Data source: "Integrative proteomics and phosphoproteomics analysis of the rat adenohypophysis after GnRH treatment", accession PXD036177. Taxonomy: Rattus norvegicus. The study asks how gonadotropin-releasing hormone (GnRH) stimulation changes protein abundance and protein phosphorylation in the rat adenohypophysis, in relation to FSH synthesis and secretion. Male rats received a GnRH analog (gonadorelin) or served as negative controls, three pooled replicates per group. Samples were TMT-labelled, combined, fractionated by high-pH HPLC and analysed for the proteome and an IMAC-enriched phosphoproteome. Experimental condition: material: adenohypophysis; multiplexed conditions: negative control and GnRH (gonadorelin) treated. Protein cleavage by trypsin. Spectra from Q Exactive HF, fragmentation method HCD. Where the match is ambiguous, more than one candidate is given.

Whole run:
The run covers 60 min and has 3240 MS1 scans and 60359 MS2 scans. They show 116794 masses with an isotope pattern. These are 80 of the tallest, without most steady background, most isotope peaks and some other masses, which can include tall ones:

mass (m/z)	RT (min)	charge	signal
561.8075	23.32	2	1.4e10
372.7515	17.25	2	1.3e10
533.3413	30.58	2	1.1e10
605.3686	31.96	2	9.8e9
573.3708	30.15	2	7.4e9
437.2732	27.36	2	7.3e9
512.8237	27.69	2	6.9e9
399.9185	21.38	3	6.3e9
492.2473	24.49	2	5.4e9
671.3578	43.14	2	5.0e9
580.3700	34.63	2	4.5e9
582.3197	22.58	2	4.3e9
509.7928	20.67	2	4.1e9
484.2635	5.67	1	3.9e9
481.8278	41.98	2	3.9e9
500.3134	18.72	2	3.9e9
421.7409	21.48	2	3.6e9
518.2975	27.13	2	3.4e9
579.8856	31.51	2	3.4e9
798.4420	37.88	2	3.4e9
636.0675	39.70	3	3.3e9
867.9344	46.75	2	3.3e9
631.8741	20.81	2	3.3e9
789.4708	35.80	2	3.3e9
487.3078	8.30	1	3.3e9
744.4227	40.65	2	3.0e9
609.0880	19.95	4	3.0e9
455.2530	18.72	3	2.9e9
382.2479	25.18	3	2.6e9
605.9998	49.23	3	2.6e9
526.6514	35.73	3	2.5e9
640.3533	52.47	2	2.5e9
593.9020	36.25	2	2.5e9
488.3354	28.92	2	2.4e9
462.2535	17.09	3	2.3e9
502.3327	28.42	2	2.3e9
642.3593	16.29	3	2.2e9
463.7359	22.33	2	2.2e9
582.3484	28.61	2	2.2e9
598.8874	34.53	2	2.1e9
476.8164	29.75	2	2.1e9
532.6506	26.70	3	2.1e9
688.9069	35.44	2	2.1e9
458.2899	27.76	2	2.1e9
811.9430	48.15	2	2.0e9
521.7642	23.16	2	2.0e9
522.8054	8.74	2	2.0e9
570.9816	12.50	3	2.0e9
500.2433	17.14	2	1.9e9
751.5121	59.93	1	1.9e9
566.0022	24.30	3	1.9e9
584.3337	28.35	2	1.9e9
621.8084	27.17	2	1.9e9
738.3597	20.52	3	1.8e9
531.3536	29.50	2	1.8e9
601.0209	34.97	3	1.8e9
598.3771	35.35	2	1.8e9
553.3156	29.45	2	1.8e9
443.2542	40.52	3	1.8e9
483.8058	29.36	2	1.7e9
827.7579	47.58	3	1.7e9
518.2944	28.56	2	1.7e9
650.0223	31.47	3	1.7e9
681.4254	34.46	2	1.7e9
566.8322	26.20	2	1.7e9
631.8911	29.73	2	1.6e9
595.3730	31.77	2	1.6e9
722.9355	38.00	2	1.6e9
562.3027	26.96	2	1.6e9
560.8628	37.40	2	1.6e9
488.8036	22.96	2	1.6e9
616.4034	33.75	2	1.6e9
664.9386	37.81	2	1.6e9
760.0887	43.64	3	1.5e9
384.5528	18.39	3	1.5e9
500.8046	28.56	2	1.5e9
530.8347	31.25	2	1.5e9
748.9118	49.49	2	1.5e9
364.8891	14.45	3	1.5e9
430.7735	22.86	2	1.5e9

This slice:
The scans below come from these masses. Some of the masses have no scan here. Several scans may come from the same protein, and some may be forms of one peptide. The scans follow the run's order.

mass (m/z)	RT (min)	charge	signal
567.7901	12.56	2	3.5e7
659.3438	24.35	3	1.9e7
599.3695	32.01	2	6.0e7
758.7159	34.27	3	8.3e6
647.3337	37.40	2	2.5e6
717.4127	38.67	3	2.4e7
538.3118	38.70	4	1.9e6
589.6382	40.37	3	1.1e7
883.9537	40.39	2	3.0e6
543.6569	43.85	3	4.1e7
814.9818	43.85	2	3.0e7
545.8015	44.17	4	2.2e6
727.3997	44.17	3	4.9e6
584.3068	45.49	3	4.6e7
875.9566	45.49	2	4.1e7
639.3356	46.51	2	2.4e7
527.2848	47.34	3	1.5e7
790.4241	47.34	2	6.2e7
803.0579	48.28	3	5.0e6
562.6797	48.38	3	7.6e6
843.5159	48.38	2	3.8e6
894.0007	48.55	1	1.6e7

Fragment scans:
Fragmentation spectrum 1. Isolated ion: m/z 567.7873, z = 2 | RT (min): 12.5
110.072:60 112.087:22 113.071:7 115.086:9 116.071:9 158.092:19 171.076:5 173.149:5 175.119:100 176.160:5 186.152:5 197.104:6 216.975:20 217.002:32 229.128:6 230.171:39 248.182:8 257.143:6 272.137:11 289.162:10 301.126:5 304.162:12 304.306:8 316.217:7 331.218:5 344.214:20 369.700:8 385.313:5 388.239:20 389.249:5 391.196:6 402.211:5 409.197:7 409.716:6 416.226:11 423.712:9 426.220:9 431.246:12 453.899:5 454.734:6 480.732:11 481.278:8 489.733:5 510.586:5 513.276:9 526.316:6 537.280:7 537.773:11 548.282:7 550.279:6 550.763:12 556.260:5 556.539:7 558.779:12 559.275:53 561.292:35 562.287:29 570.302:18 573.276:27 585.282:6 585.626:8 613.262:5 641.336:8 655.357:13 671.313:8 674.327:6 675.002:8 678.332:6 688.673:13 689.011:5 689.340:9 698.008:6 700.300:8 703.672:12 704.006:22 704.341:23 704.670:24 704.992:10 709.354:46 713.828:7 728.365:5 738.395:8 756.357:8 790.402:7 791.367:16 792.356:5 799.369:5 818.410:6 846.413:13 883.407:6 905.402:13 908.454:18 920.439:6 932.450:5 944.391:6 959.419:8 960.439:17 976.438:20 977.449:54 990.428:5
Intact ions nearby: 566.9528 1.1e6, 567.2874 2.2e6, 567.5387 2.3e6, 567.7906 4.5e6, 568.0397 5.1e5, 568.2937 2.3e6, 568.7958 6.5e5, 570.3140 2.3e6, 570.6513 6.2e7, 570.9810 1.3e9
Peak annotations:
175.119 → y(1) +R
289.162 → y(2) +N
426.220 → y(3) +H
791.367 → y(6) +SMF
344.214 → b(1) +[TMT6plex]-N
431.246 → b(2) +S
562.287 → b(3) +M
709.354 → b(4) +F
846.413 → b(5) +H
423.712 → b(5)²⁺
480.732 → b(6)²⁺ +N
158.092 → y(1)-NH3
272.137 → y(2)-NH3
409.197 → y(3)-NH3
556.260 → y(4)-NH3
316.217 → a(1)
558.779 → p-H2O²⁺
559.275 → p-NH3²⁺
110.072 → Imm-H
112.087 → Imm-R-NH3
230.171 → cleaved tag
Call: [TMT6plex]-NSMFHNR (prob. 0.99)

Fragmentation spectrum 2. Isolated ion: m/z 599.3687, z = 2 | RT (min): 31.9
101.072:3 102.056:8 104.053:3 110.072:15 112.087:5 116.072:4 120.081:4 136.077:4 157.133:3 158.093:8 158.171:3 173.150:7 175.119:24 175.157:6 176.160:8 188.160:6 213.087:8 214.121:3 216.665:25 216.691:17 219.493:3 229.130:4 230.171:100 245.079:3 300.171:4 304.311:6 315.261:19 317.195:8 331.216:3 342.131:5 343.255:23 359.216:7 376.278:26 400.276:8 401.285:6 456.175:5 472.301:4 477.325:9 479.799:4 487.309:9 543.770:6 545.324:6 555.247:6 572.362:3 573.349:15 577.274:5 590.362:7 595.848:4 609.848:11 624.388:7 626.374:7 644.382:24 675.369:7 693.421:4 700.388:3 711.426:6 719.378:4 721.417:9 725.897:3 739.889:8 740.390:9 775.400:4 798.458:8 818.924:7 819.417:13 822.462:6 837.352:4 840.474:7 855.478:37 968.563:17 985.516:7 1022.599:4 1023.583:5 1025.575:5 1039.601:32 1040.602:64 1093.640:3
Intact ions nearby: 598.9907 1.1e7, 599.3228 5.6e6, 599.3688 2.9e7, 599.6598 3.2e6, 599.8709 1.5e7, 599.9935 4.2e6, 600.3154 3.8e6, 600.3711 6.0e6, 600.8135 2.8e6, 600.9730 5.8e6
Peak annotations:
376.278 → y(1) +K[TMT6plex]
477.325 → y(2) +T
624.388 → y(3) +F
711.426 → y(4) +S
798.458 → y(5) +S
855.478 → y(6) +G
343.255 → b(1) +[TMT6plex]-L
400.276 → b(2) +G
487.309 → b(3) +S
721.417 → b(5) +SF
822.462 → b(6) +T
693.421 → y(4)-H2O
315.261 → a(1)
590.362 → p-H2O²⁺
120.081 → Imm-F
230.171 → cleaved tag
Call: [TMT6plex]-LGSSFTK[TMT6plex] (prob. 0.99)

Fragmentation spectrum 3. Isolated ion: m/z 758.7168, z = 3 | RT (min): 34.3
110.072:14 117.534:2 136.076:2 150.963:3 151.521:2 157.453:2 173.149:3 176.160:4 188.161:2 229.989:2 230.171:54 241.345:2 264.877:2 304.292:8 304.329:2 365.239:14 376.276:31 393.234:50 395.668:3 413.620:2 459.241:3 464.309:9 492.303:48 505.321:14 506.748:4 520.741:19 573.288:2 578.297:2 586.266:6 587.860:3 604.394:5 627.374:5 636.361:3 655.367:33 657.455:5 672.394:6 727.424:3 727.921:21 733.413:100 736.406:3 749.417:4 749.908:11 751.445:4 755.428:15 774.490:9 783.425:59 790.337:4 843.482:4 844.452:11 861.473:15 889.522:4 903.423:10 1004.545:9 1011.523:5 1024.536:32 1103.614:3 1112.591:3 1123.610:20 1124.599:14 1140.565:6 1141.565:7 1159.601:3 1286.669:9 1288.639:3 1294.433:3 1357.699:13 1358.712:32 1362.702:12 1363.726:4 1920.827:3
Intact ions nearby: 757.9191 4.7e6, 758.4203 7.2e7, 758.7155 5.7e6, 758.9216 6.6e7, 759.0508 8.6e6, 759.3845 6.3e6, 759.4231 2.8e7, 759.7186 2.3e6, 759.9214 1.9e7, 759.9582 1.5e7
Peak annotations:
376.276 → y(1) +K[TMT6plex]
505.321 → y(2) +E
604.394 → y(3) +V
774.490 → y(5) +GI
889.522 → y(6) +N[Deamidated]
1004.545 → y(7) +D
1103.614 → y(8) +V
459.241 → b(2) +[TMT6plex]-ND
790.337 → b(5) +GNC[Carbamidomethyl]
903.423 → b(6) +I
520.741 → b(7)²⁺ +H
586.266 → b(8)²⁺ +M
110.072 → Imm-H
230.171 → cleaved tag
Call: [TMT6plex]-NDGNC[Carbamidomethyl]IHMVDN[Deamidated]GIVEK[TMT6plex] (prob. 0.99)

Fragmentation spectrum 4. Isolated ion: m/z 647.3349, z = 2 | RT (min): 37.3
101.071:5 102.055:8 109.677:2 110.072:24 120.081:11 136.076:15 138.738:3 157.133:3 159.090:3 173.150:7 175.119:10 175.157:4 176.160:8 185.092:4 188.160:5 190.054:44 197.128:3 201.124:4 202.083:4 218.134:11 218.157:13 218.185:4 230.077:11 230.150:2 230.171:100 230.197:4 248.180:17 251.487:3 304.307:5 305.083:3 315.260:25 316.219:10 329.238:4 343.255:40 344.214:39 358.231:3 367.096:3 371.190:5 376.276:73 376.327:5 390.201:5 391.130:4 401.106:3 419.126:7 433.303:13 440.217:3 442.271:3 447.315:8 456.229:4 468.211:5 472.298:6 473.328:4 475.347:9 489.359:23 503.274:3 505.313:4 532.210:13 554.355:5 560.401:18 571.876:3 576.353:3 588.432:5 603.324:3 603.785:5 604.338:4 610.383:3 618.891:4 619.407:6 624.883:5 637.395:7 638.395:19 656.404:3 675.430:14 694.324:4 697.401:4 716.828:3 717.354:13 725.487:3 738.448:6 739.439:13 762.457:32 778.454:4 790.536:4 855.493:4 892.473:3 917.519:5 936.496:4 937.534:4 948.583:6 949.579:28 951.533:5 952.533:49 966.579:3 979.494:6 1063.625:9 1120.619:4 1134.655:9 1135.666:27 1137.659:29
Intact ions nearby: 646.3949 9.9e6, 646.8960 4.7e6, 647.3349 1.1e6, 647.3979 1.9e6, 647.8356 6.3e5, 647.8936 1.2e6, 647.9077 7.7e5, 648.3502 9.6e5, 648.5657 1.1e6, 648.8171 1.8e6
Peak annotations:
376.276 → y(1) +K[TMT6plex]
489.359 → y(2) +L
560.401 → y(3) +A
675.430 → y(4) +D
762.457 → y(5) +S
190.054 → b(1) +[Acetyl]-M[Oxidation]
305.083 → b(2) +D
419.126 → b(3) +N
532.210 → b(4) +L
401.106 → b(3)-H2O
468.211 → b(4)-CH4SO
391.130 → a(3)
230.171 → cleaved tag
Call: [Acetyl]-M[Oxidation]DNLSDALK[TMT6plex] (prob. 0.99)

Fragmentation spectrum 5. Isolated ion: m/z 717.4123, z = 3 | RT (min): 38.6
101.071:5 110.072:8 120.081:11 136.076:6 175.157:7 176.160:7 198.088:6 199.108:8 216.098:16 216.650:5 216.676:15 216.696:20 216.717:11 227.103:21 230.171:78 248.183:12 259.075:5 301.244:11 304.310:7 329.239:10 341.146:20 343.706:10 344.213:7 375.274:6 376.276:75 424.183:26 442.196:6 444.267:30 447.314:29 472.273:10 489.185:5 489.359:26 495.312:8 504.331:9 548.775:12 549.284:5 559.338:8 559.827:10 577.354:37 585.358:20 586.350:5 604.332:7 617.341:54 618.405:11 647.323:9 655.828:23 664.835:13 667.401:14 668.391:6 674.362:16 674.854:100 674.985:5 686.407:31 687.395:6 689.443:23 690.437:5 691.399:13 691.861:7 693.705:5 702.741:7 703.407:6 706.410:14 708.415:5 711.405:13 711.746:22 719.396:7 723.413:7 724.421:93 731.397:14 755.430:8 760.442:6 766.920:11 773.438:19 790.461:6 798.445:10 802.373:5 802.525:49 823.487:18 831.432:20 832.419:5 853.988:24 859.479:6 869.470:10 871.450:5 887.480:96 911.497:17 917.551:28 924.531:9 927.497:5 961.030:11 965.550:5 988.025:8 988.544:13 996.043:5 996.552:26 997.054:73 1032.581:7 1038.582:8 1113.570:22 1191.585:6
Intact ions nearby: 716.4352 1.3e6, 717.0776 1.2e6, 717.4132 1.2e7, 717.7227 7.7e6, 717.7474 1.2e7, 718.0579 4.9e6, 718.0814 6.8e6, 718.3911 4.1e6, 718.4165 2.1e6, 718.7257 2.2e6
Peak annotations:
376.276 → y(1) +K[TMT6plex]
489.359 → y(2) +L
618.405 → y(3) +E
689.443 → y(4) +A
802.525 → y(5) +L
917.551 → y(6) +D
1032.581 → y(7) +D
853.988 → y(11)²⁺
911.497 → y(12)²⁺ +D
329.239 → b(1) +[TMT6plex]-V
444.267 → b(2) +D
559.827 → b(6)²⁺
617.341 → b(7)²⁺ +D
674.854 → b(8)²⁺ +D
731.397 → b(9)²⁺ +L
766.920 → b(10)²⁺ +A
831.432 → b(11)²⁺ +E
301.244 → a(1)
711.405 → p-H2O³⁺
230.171 → cleaved tag
Call: [TMT6plex]-VDSTK[TMT6plex]EDDLAELK[TMT6plex] (prob. 0.99)

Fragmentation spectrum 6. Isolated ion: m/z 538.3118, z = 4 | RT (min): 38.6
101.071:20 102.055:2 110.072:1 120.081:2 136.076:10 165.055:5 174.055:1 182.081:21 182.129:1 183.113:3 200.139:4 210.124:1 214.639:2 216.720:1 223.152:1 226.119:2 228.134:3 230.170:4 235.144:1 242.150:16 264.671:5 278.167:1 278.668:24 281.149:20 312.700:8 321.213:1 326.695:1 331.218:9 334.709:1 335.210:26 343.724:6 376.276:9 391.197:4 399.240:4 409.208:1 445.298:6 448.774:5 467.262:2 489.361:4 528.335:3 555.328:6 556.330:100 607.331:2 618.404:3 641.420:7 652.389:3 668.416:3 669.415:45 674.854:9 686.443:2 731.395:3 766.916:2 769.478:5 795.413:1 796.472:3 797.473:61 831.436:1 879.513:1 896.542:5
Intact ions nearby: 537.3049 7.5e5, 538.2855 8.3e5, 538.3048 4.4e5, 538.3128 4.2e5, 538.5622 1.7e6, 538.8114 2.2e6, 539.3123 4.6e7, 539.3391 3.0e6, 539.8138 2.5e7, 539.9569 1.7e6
The same neutral mass as scan 5, at another charge and at about the same time. Shared peaks include scan 5's b(8)²⁺, b(9)²⁺, b(10)²⁺, b(11)²⁺, y(1), y(2) and y(3).
Peak annotations:
376.276 → y(1) +K[TMT6plex]
489.361 → y(2) +L
618.404 → y(3) +E
674.854 → b(8)²⁺
731.395 → b(9)²⁺ +L
766.916 → b(10)²⁺ +A
831.436 → b(11)²⁺ +E
102.055 → Imm-E
230.170 → cleaved tag
Call: [TMT6plex]-VDSTK[TMT6plex]EDDLAELK[TMT6plex] (prob. 0.90)

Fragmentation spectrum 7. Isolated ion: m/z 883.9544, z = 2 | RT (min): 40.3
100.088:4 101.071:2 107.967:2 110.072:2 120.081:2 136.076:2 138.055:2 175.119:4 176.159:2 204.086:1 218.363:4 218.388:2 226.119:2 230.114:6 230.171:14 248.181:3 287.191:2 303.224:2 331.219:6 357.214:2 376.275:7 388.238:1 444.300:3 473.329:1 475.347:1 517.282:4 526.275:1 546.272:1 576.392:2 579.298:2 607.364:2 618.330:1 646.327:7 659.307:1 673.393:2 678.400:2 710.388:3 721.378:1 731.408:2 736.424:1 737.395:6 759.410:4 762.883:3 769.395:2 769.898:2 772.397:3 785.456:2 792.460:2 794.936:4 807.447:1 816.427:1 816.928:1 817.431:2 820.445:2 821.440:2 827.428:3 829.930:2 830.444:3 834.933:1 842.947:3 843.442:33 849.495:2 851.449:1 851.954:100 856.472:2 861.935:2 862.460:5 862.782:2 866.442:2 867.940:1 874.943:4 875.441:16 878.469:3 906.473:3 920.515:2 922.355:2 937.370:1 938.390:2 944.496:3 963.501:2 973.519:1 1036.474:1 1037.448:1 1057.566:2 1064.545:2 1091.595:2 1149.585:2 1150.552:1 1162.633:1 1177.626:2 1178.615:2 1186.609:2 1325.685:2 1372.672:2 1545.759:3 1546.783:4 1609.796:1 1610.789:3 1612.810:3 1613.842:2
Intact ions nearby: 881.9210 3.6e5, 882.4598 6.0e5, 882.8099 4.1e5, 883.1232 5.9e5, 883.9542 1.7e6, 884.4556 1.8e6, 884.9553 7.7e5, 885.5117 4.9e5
Peak annotations:
230.114 → y(2) +PN
331.219 → b(1) +[TMT6plex]-T
388.238 → b(2) +G
517.282 → b(3) +E
646.327 → b(4) +E
759.410 → b(5) +I
906.473 → b(6) +F
963.501 → b(7) +G
1064.545 → b(8) +T
1177.626 → b(9) +I
769.395 → b(12)²⁺ +GM[Oxidation]R
526.275 → y(5)-CH4SO
944.496 → y(9)-CH4SO
303.224 → a(1)
618.330 → a(4)
851.954 → p-CH4SO²⁺
874.943 → p-H2O²⁺
875.441 → p-NH3²⁺
120.081 → Imm-F
230.171 → cleaved tag
769.898 → b(12)²⁺ M+1
Call: [TMT6plex]-TGEEIFGTIGM[Oxidation]RPN (prob. 0.90)

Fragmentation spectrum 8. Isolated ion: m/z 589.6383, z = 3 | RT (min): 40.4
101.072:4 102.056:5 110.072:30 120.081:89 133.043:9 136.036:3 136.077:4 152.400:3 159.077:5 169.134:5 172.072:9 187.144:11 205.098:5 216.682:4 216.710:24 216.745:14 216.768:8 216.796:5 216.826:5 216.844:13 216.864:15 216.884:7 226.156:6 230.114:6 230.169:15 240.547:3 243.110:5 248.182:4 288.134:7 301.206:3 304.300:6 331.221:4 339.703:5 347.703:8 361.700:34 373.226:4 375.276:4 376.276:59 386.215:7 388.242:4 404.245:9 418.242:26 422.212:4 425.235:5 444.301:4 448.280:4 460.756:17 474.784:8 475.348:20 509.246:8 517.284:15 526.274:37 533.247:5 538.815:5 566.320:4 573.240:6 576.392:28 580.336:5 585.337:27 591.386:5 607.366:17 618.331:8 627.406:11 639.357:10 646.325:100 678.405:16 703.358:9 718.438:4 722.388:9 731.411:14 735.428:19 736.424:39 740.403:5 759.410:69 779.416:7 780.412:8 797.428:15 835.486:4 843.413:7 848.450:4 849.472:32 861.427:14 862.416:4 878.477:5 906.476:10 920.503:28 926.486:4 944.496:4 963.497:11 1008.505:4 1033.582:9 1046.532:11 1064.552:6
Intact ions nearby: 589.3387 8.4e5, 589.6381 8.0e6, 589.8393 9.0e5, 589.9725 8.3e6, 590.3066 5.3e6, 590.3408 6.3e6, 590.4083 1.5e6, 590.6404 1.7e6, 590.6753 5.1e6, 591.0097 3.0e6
Same neutral mass as scan 7, at another charge and at about the same time. Shared peaks include scan 7's b(2), b(3), b(4), b(5), b(6), b(7), b(8) and y(2).
Peak annotations:
230.114 → y(2) +PN
386.215 → y(3) +R
533.247 → y(4) +M[Oxidation]
703.358 → y(6) +IG
861.427 → y(8) +GT
1008.505 → y(9) +F
331.221 → b(1) +[TMT6plex]-T
388.242 → b(2) +G
517.284 → b(3) +E
646.325 → b(4) +E
759.410 → b(5) +I
906.476 → b(6) +F
963.497 → b(7) +G
1064.552 → b(8) +T
526.274 → y(5)-CH4SO
573.240 → y(5)-NH3
639.357 → y(6)-CH4SO
740.403 → y(7)-CH4SO
797.428 → y(8)-CH4SO
843.413 → y(8)-H2O
422.212 → y(8)-H2O²⁺
944.496 → y(9)-CH4SO
1046.532 → b(8)-H2O
618.331 → a(4)
731.411 → a(5)
102.056 → Imm-E
120.081 → Imm-F
230.169 → cleaved tag
Call: [TMT6plex]-TGEEIFGTIGM[Oxidation]RPN (prob. 0.99)

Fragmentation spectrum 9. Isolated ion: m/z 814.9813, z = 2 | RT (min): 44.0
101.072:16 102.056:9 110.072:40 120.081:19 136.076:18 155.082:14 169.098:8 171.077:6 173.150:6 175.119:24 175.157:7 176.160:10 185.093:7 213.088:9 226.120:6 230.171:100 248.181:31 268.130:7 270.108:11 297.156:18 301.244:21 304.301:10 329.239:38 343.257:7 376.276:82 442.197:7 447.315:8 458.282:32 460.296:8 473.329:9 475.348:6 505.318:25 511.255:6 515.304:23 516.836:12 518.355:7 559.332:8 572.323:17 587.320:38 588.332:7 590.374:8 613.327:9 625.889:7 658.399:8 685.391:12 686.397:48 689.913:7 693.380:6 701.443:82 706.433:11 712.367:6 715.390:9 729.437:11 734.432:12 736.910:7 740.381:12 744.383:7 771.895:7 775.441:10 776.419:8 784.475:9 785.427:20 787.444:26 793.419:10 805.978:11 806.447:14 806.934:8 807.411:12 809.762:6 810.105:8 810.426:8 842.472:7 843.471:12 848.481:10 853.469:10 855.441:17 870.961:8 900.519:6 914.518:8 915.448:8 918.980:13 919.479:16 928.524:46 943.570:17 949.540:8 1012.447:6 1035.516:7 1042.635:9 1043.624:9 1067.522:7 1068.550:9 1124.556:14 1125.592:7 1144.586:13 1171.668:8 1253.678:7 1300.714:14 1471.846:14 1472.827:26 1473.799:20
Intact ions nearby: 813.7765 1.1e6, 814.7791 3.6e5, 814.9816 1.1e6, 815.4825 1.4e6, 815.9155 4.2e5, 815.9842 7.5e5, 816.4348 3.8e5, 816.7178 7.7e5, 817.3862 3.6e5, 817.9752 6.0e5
Peak annotations:
376.276 → y(1) +K[TMT6plex]
505.318 → y(2) +E
701.443 → y(4) +PV
943.570 → y(6) +EL
1042.635 → y(7) +V
1171.668 → y(8) +E
1300.714 → y(9) +E
329.239 → b(1) +[TMT6plex]-V
458.282 → b(2) +E
587.320 → b(3) +E
686.397 → b(4) +V
928.524 → b(6) +EL
1253.678 → b(9) +PVE
301.244 → a(1)
559.332 → a(3)
658.399 → a(4)
900.519 → a(6)
805.978 → p-H2O²⁺
102.056 → Imm-E
230.171 → cleaved tag
Call: [TMT6plex]-VEEVELPVEK[TMT6plex] (prob. 0.99)

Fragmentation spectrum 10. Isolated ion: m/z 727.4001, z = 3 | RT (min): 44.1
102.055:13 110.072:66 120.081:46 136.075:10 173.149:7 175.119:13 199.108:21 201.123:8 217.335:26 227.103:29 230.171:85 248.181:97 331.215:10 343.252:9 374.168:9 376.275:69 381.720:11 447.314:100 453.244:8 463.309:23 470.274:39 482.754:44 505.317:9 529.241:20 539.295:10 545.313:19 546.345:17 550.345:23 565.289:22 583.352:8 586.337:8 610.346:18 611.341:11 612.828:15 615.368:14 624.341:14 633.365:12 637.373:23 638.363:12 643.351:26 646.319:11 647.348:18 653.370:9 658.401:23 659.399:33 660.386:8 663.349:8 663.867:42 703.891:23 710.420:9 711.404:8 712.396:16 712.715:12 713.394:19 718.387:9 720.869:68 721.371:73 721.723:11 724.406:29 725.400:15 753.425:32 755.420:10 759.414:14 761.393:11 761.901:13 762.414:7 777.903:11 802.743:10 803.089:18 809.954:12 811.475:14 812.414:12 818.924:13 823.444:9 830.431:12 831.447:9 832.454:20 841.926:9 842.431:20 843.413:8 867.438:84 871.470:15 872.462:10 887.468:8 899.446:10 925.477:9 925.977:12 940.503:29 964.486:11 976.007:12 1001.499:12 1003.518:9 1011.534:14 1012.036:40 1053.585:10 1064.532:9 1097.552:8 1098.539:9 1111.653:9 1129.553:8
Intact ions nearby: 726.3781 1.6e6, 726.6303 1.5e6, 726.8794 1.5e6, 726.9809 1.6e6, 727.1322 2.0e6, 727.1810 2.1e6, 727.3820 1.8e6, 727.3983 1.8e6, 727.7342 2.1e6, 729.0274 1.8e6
Against scan 7, the neutral mass is about 413.28 Da heavier. Recurring here: scan 7's b(1), b(4), b(5) and b(8).
Peak annotations:
376.275 → y(1) +K[TMT6plex]
447.314 → y(2) +A
659.399 → y(4) +PN[Deamidated]
711.404 → y(11)²⁺
832.454 → y(13)²⁺ +EI
925.477 → y(15)²⁺ +GE
331.215 → b(1) +[TMT6plex]-T
646.319 → b(4) +GEE
759.414 → b(5) +I
1064.532 → b(8) +FGT
761.393 → b(12)²⁺
867.438 → b(14)²⁺ +PN[Deamidated]
545.313 → y(3)-NH3
823.444 → y(13)-H2O²⁺
721.723 → p-NH3³⁺
102.055 → Imm-E
120.081 → Imm-F
230.171 → cleaved tag
761.901 → b(12)²⁺ M+1
925.977 → y(15)²⁺ M+1
Call: [TMT6plex]-TGEEIFGTIGMRPN[Deamidated]AK[TMT6plex] (prob. 0.95)

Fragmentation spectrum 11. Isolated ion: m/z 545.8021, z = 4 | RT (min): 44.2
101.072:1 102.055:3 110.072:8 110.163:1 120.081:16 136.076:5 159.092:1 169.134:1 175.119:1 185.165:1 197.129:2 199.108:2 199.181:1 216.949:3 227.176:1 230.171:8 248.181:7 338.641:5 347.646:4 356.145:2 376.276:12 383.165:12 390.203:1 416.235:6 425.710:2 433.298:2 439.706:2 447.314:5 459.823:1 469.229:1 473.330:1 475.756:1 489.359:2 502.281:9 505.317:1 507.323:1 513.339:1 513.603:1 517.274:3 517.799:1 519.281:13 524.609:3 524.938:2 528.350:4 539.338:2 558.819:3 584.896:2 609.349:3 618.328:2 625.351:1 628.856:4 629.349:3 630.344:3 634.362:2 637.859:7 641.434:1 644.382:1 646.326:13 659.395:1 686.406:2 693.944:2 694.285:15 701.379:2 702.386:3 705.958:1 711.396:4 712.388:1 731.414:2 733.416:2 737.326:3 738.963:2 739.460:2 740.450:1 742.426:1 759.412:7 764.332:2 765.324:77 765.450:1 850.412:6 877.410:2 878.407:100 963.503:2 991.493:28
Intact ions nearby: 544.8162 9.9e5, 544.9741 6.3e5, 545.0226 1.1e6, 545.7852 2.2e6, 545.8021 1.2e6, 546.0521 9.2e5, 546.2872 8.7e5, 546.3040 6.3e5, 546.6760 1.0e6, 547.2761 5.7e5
Same neutral mass as scan 10, in a different charge state and at about the same time. Recurring here: scan 10's b(4), b(5), y(1), y(2), y(4) and y(11)²⁺.
Peak annotations:
376.276 → y(1) +K[TMT6plex]
447.314 → y(2) +A
659.395 → y(4) +PN[Deamidated]
502.281 → y(7)²⁺ +GMR
558.819 → y(8)²⁺ +I
609.349 → y(9)²⁺ +T
637.859 → y(10)²⁺ +G
711.396 → y(11)²⁺ +F
646.326 → b(4)
759.412 → b(5) +I
963.503 → b(7) +FG
628.856 → y(10)-H2O²⁺
629.349 → y(10)-NH3²⁺
702.386 → y(11)-H2O²⁺
618.328 → a(4)
731.414 → a(5)
102.055 → Imm-E
120.081 → Imm-F
230.171 → cleaved tag
Call: [TMT6plex]-TGEEIFGTIGMRPN[Deamidated]AK[TMT6plex] (prob. 0.95)

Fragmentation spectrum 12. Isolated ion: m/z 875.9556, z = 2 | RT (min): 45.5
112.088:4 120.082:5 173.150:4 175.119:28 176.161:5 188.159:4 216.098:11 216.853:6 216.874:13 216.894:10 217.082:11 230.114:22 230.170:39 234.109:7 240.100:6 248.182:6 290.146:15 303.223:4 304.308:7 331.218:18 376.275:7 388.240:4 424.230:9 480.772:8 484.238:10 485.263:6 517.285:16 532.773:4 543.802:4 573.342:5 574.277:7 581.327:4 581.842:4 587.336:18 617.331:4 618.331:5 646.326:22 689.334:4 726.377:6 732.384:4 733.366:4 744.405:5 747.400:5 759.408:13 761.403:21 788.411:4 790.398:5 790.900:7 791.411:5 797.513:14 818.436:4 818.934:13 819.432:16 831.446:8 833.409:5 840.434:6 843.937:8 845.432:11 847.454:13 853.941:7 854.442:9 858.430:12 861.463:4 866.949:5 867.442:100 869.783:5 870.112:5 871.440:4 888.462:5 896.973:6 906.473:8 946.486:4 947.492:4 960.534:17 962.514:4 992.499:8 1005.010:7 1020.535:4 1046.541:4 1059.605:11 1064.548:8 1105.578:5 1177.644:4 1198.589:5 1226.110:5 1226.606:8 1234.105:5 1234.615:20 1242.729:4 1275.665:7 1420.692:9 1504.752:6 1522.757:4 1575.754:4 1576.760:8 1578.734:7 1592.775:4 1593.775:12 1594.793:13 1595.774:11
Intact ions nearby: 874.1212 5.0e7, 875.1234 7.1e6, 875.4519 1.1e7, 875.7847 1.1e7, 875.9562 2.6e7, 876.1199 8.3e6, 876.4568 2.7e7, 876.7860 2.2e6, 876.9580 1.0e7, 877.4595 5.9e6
Against scan 8, this peptide measures about 16.00 Da lighter. Shared peaks include that scan's b(1), b(2), b(3), b(4), b(5), b(6), b(8) and y(2). Shifted by that mass: that scan's y(8) to 845.432, y(9) to 992.499.
Peak annotations:
230.114 → y(2) +PN
574.277 → y(5) +GMR
788.411 → y(7) +TI
845.432 → y(8) +G
992.499 → y(9) +F
1105.578 → y(10) +I
1234.615 → y(11) +E
1420.692 → y(13) +GE
331.218 → b(1) +[TMT6plex]-T
388.240 → b(2) +G
517.285 → b(3) +E
646.326 → b(4) +E
759.408 → b(5) +I
906.473 → b(6) +F
1064.548 → b(8) +GT
761.403 → b(12)²⁺
888.462 → b(6)-H2O
1046.541 → b(8)-H2O
303.223 → a(1)
618.331 → a(4)
866.949 → p-H2O²⁺
867.442 → p-NH3²⁺
112.088 → Imm-R-NH3
120.082 → Imm-F
230.170 → cleaved tag
Call: [TMT6plex]-TGEEIFGTIGMRPN (prob. 0.99)

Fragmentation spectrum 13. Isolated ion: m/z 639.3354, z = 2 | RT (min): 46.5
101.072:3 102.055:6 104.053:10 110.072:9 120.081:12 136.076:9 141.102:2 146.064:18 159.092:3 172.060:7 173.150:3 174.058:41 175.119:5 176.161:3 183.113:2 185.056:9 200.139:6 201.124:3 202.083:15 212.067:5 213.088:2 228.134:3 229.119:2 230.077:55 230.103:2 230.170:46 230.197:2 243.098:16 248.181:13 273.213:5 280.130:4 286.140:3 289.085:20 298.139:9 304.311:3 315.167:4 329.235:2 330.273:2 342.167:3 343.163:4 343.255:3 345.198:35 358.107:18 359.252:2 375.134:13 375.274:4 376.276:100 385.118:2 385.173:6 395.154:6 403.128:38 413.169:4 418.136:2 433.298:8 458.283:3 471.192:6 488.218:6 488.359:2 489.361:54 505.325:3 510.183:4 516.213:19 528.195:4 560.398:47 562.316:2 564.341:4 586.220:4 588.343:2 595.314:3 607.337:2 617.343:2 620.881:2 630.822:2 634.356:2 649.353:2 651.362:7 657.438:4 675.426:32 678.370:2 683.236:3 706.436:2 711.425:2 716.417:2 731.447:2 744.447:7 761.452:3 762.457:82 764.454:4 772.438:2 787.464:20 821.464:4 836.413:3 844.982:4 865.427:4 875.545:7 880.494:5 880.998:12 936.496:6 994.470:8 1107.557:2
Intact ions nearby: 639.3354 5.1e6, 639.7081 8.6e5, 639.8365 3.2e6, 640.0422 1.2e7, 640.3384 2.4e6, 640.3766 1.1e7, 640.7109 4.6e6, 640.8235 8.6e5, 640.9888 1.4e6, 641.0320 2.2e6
Compared with scan 4, the neutral mass is about 16.00 Da lighter. Shared peaks include scan 4's y(1), y(2), y(3), y(4) and y(5). Shifted by that mass: scan 4's b(1) to 174.058, b(2) to 289.085, b(3) to 403.128, b(4) to 516.213.
Peak annotations:
376.276 → y(1) +K[TMT6plex]
489.361 → y(2) +L
560.398 → y(3) +A
675.426 → y(4) +D
762.457 → y(5) +S
875.545 → y(6) +L
174.058 → b(1) +[Acetyl]-M
289.085 → b(2) +D
403.128 → b(3) +N
516.213 → b(4) +L
359.252 → y(1)-NH3
744.447 → y(5)-H2O
385.118 → b(3)-H2O
586.220 → b(5)-NH3
146.064 → a(1)
375.134 → a(3)
488.218 → a(4)
630.822 → p-NH3²⁺
183.113 → LS-H2O internal
200.139 → NL-CO internal
201.124 → LS internal
202.083 → DN-CO internal
228.134 → NL internal
230.077 → DN internal
315.167 → NLS internal
343.163 → DNL internal
104.053 → Imm-M
230.170 → cleaved tag
Call: [Acetyl]-MDNLSDALK[TMT6plex] (prob. 0.99)

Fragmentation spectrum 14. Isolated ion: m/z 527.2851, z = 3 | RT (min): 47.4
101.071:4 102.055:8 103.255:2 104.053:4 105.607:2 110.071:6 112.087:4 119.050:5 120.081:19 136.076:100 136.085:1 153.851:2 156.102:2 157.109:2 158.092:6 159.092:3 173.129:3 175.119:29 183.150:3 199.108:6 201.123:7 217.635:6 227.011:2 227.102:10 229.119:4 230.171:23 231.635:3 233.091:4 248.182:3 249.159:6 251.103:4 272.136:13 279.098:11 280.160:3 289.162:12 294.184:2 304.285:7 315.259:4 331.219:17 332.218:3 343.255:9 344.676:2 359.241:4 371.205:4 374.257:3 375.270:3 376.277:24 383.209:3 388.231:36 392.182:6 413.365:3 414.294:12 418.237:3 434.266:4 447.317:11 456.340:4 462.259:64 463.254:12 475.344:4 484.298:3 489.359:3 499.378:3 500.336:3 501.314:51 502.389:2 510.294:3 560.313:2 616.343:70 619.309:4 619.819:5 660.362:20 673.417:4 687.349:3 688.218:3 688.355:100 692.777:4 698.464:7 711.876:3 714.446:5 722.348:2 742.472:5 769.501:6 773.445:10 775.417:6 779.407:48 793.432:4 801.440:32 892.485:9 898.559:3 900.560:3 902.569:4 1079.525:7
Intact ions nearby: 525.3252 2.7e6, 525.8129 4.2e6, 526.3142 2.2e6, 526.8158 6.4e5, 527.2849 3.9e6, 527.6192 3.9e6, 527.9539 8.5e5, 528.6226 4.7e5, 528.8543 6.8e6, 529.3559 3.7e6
Peak annotations:
175.119 → y(1) +R
289.162 → y(2) +N
388.231 → y(3) +V
501.314 → y(4) +L
616.343 → y(5) +D
779.407 → y(6) +Y
892.485 → y(7) +L
331.219 → b(1) +[TMT6plex]-T
462.259 → b(2) +M
688.355 → b(4) +PE
801.440 → b(5) +L
1079.525 → b(7) +YD
157.109 → y(1)-H2O
158.092 → y(1)-NH3
272.136 → y(2)-NH3
371.205 → y(3)-NH3
434.266 → a(2)
660.362 → a(4)
773.445 → a(5)
199.108 → PE-CO internal
201.123 → DL-CO internal
227.102 → PE internal
229.119 → DL internal
251.103 → YD-CO internal
279.098 → YD internal
392.182 → LYD internal
102.055 → Imm-E
104.053 → Imm-M
112.087 → Imm-R-NH3
136.076 → Imm-Y
230.171 → cleaved tag
Call: [TMT6plex]-TMPELYDLVNR (prob. 0.99)

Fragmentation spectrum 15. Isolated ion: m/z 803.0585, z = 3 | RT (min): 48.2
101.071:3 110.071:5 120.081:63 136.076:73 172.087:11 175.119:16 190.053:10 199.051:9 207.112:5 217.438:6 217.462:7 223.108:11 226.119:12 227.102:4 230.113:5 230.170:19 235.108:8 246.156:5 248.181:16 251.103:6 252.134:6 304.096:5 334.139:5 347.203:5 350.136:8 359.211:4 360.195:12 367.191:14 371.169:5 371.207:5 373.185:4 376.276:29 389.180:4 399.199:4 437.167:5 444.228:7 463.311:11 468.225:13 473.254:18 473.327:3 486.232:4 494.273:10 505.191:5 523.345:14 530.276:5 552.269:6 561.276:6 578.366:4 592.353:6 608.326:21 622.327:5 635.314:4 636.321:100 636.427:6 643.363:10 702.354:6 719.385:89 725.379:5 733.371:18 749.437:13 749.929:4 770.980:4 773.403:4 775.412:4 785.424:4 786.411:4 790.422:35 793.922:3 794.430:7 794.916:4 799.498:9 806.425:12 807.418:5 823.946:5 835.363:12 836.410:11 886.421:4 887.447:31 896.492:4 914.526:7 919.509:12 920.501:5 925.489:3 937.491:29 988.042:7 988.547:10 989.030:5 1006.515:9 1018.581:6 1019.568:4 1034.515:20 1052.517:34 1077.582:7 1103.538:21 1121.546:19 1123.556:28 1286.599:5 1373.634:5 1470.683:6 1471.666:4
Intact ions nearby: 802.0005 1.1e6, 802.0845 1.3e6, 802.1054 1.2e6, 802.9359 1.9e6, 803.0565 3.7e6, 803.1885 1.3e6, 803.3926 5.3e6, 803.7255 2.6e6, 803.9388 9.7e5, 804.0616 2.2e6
Peak annotations:
175.119 → y(1) +R
246.156 → y(2) +A
347.203 → y(3) +T
494.273 → y(4) +F
622.327 → y(5) +Q
719.385 → y(6) +P
360.195 → y(6)²⁺
790.422 → y(7) +A
937.491 → y(8) +F
1052.517 → y(9) +D
1123.556 → y(10) +A
1286.599 → y(11) +Y
1373.634 → y(12) +S
886.421 → y(16)²⁺
359.211 → b(1) +[TMT6plex]-E
473.254 → b(2) +N
636.321 → b(3) +Y
733.371 → b(4) +P
887.447 → b(6) +PG
1034.515 → b(7) +F
1121.546 → b(8) +S
1470.683 → b(11) +YAD
702.354 → y(6)-NH3
773.403 → y(7)-NH3
1103.538 → b(8)-H2O
608.326 → a(3)
1006.515 → a(7)
207.112 → FS-CO internal
223.108 → SY-CO internal
226.119 → PQ internal
235.108 → FS internal
251.103 → SY internal
252.134 → PPG internal
334.139 → ADF internal
350.136 → YAD internal
373.185 → PQF internal
389.180 → PGFS internal
437.167 → SYAD internal
486.232 → PPGFS internal
101.071 → Imm-Q
120.081 → Imm-F
136.076 → Imm-Y
230.170 → cleaved tag
Call: [TMT6plex]-ENYPPGFSYADFAPQFTAR (prob. 0.99)

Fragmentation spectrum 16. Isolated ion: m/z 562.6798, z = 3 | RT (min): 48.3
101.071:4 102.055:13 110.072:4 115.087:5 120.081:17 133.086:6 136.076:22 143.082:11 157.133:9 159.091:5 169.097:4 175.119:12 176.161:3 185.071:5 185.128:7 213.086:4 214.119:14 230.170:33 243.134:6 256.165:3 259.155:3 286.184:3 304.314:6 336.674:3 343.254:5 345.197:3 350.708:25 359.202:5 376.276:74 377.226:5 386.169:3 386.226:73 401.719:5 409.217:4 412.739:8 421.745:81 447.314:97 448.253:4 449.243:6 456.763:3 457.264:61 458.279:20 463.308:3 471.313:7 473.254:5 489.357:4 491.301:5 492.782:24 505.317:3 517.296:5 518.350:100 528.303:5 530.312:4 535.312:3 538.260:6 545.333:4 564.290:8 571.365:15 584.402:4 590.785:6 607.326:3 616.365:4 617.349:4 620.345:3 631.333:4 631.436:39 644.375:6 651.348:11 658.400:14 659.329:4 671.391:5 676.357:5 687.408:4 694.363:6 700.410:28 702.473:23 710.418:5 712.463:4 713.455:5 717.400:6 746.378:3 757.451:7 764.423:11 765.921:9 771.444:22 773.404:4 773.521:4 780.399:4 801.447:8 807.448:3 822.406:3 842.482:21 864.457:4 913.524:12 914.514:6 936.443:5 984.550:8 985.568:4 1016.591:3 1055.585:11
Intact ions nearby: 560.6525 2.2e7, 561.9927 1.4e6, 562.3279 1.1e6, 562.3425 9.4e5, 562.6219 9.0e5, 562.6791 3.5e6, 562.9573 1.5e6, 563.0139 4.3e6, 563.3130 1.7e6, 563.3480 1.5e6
Peak annotations:
376.276 → y(1) +K[TMT6plex]
631.436 → y(3) +VR
702.473 → y(4) +A
773.521 → y(5) +A
345.197 → b(1) +[TMT6plex]-D
458.279 → b(2) +L
913.524 → b(7)
984.550 → b(8) +A
1055.585 → b(9) +A
102.055 → Imm-E
230.170 → cleaved tag
Call: [TMT6plex]-DLVGELGAAVRK[TMT6plex] (prob. 0.85); alternatively other (prob. 0.15)

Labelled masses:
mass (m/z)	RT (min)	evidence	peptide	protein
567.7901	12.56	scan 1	[TMT6plex]-NSMFHNR	Prmt1
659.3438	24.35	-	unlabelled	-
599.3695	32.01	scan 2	[TMT6plex]-LGSSFTK[TMT6plex]	Ugp2
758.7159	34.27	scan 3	[TMT6plex]-NDGNC[Carbamidomethyl]IHMVDN[Deamidated]GIVEK[TMT6plex]	Rap1gds1
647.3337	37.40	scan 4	[Acetyl]-M[Oxidation]DNLSDALK[TMT6plex]	Rap1gds1
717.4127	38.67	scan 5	[TMT6plex]-VDSTK[TMT6plex]EDDLAELK[TMT6plex]	Rap1gds1
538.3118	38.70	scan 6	[TMT6plex]-VDSTK[TMT6plex]EDDLAELK[TMT6plex]	Rap1gds1
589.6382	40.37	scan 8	[TMT6plex]-TGEEIFGTIGM[Oxidation]RPN	Prmt1
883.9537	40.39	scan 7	[TMT6plex]-TGEEIFGTIGM[Oxidation]RPN	Prmt1
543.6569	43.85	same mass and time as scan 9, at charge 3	[TMT6plex]-VEEVELPVEK[TMT6plex]	Prmt1
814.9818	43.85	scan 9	[TMT6plex]-VEEVELPVEK[TMT6plex]	Prmt1
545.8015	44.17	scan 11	[TMT6plex]-TGEEIFGTIGMRPN[Deamidated]AK[TMT6plex]	Prmt1
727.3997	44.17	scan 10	[TMT6plex]-TGEEIFGTIGMRPN[Deamidated]AK[TMT6plex]	Prmt1
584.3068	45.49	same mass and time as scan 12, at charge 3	[TMT6plex]-TGEEIFGTIGMRPN	Prmt1
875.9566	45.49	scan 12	[TMT6plex]-TGEEIFGTIGMRPN	Prmt1
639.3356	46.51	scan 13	[Acetyl]-MDNLSDALK[TMT6plex]	Rap1gds1
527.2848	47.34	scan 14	[TMT6plex]-TMPELYDLVNR	Fuca1
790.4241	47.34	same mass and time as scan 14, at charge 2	[TMT6plex]-TMPELYDLVNR	Fuca1
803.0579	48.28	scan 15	[TMT6plex]-ENYPPGFSYADFAPQFTAR	Fuca1
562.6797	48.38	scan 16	[TMT6plex]-DLVGELGAAVRK[TMT6plex]	Fuca1
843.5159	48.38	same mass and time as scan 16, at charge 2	[TMT6plex]-DLVGELGAAVRK[TMT6plex]	Fuca1
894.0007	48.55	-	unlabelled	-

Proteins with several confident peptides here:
- Scans 1, 7, 8, 9, 10, 11 and 12: 4 peptides of Protein arginine N-methyltransferase 1 (Prmt1, Q63009). These scans cover residues 60-66, 128-137 and 309-324 of its 353 residues.
- Scans 3, 4, 5, 6 and 13: 3 peptides of Rap1 GTPase-GDP dissociation stimulator 1 (Rap1gds1, A0A0G2K1D2). These scans cover residues 1-9, 278-290 and 346-361 of its 607 residues.
- Scans 14, 15 and 16: 3 peptides of Tissue alpha-L-fucosidase (Fuca1, P17164). These scans cover residues 91-109, 159-170 and 207-217 of its 462 residues.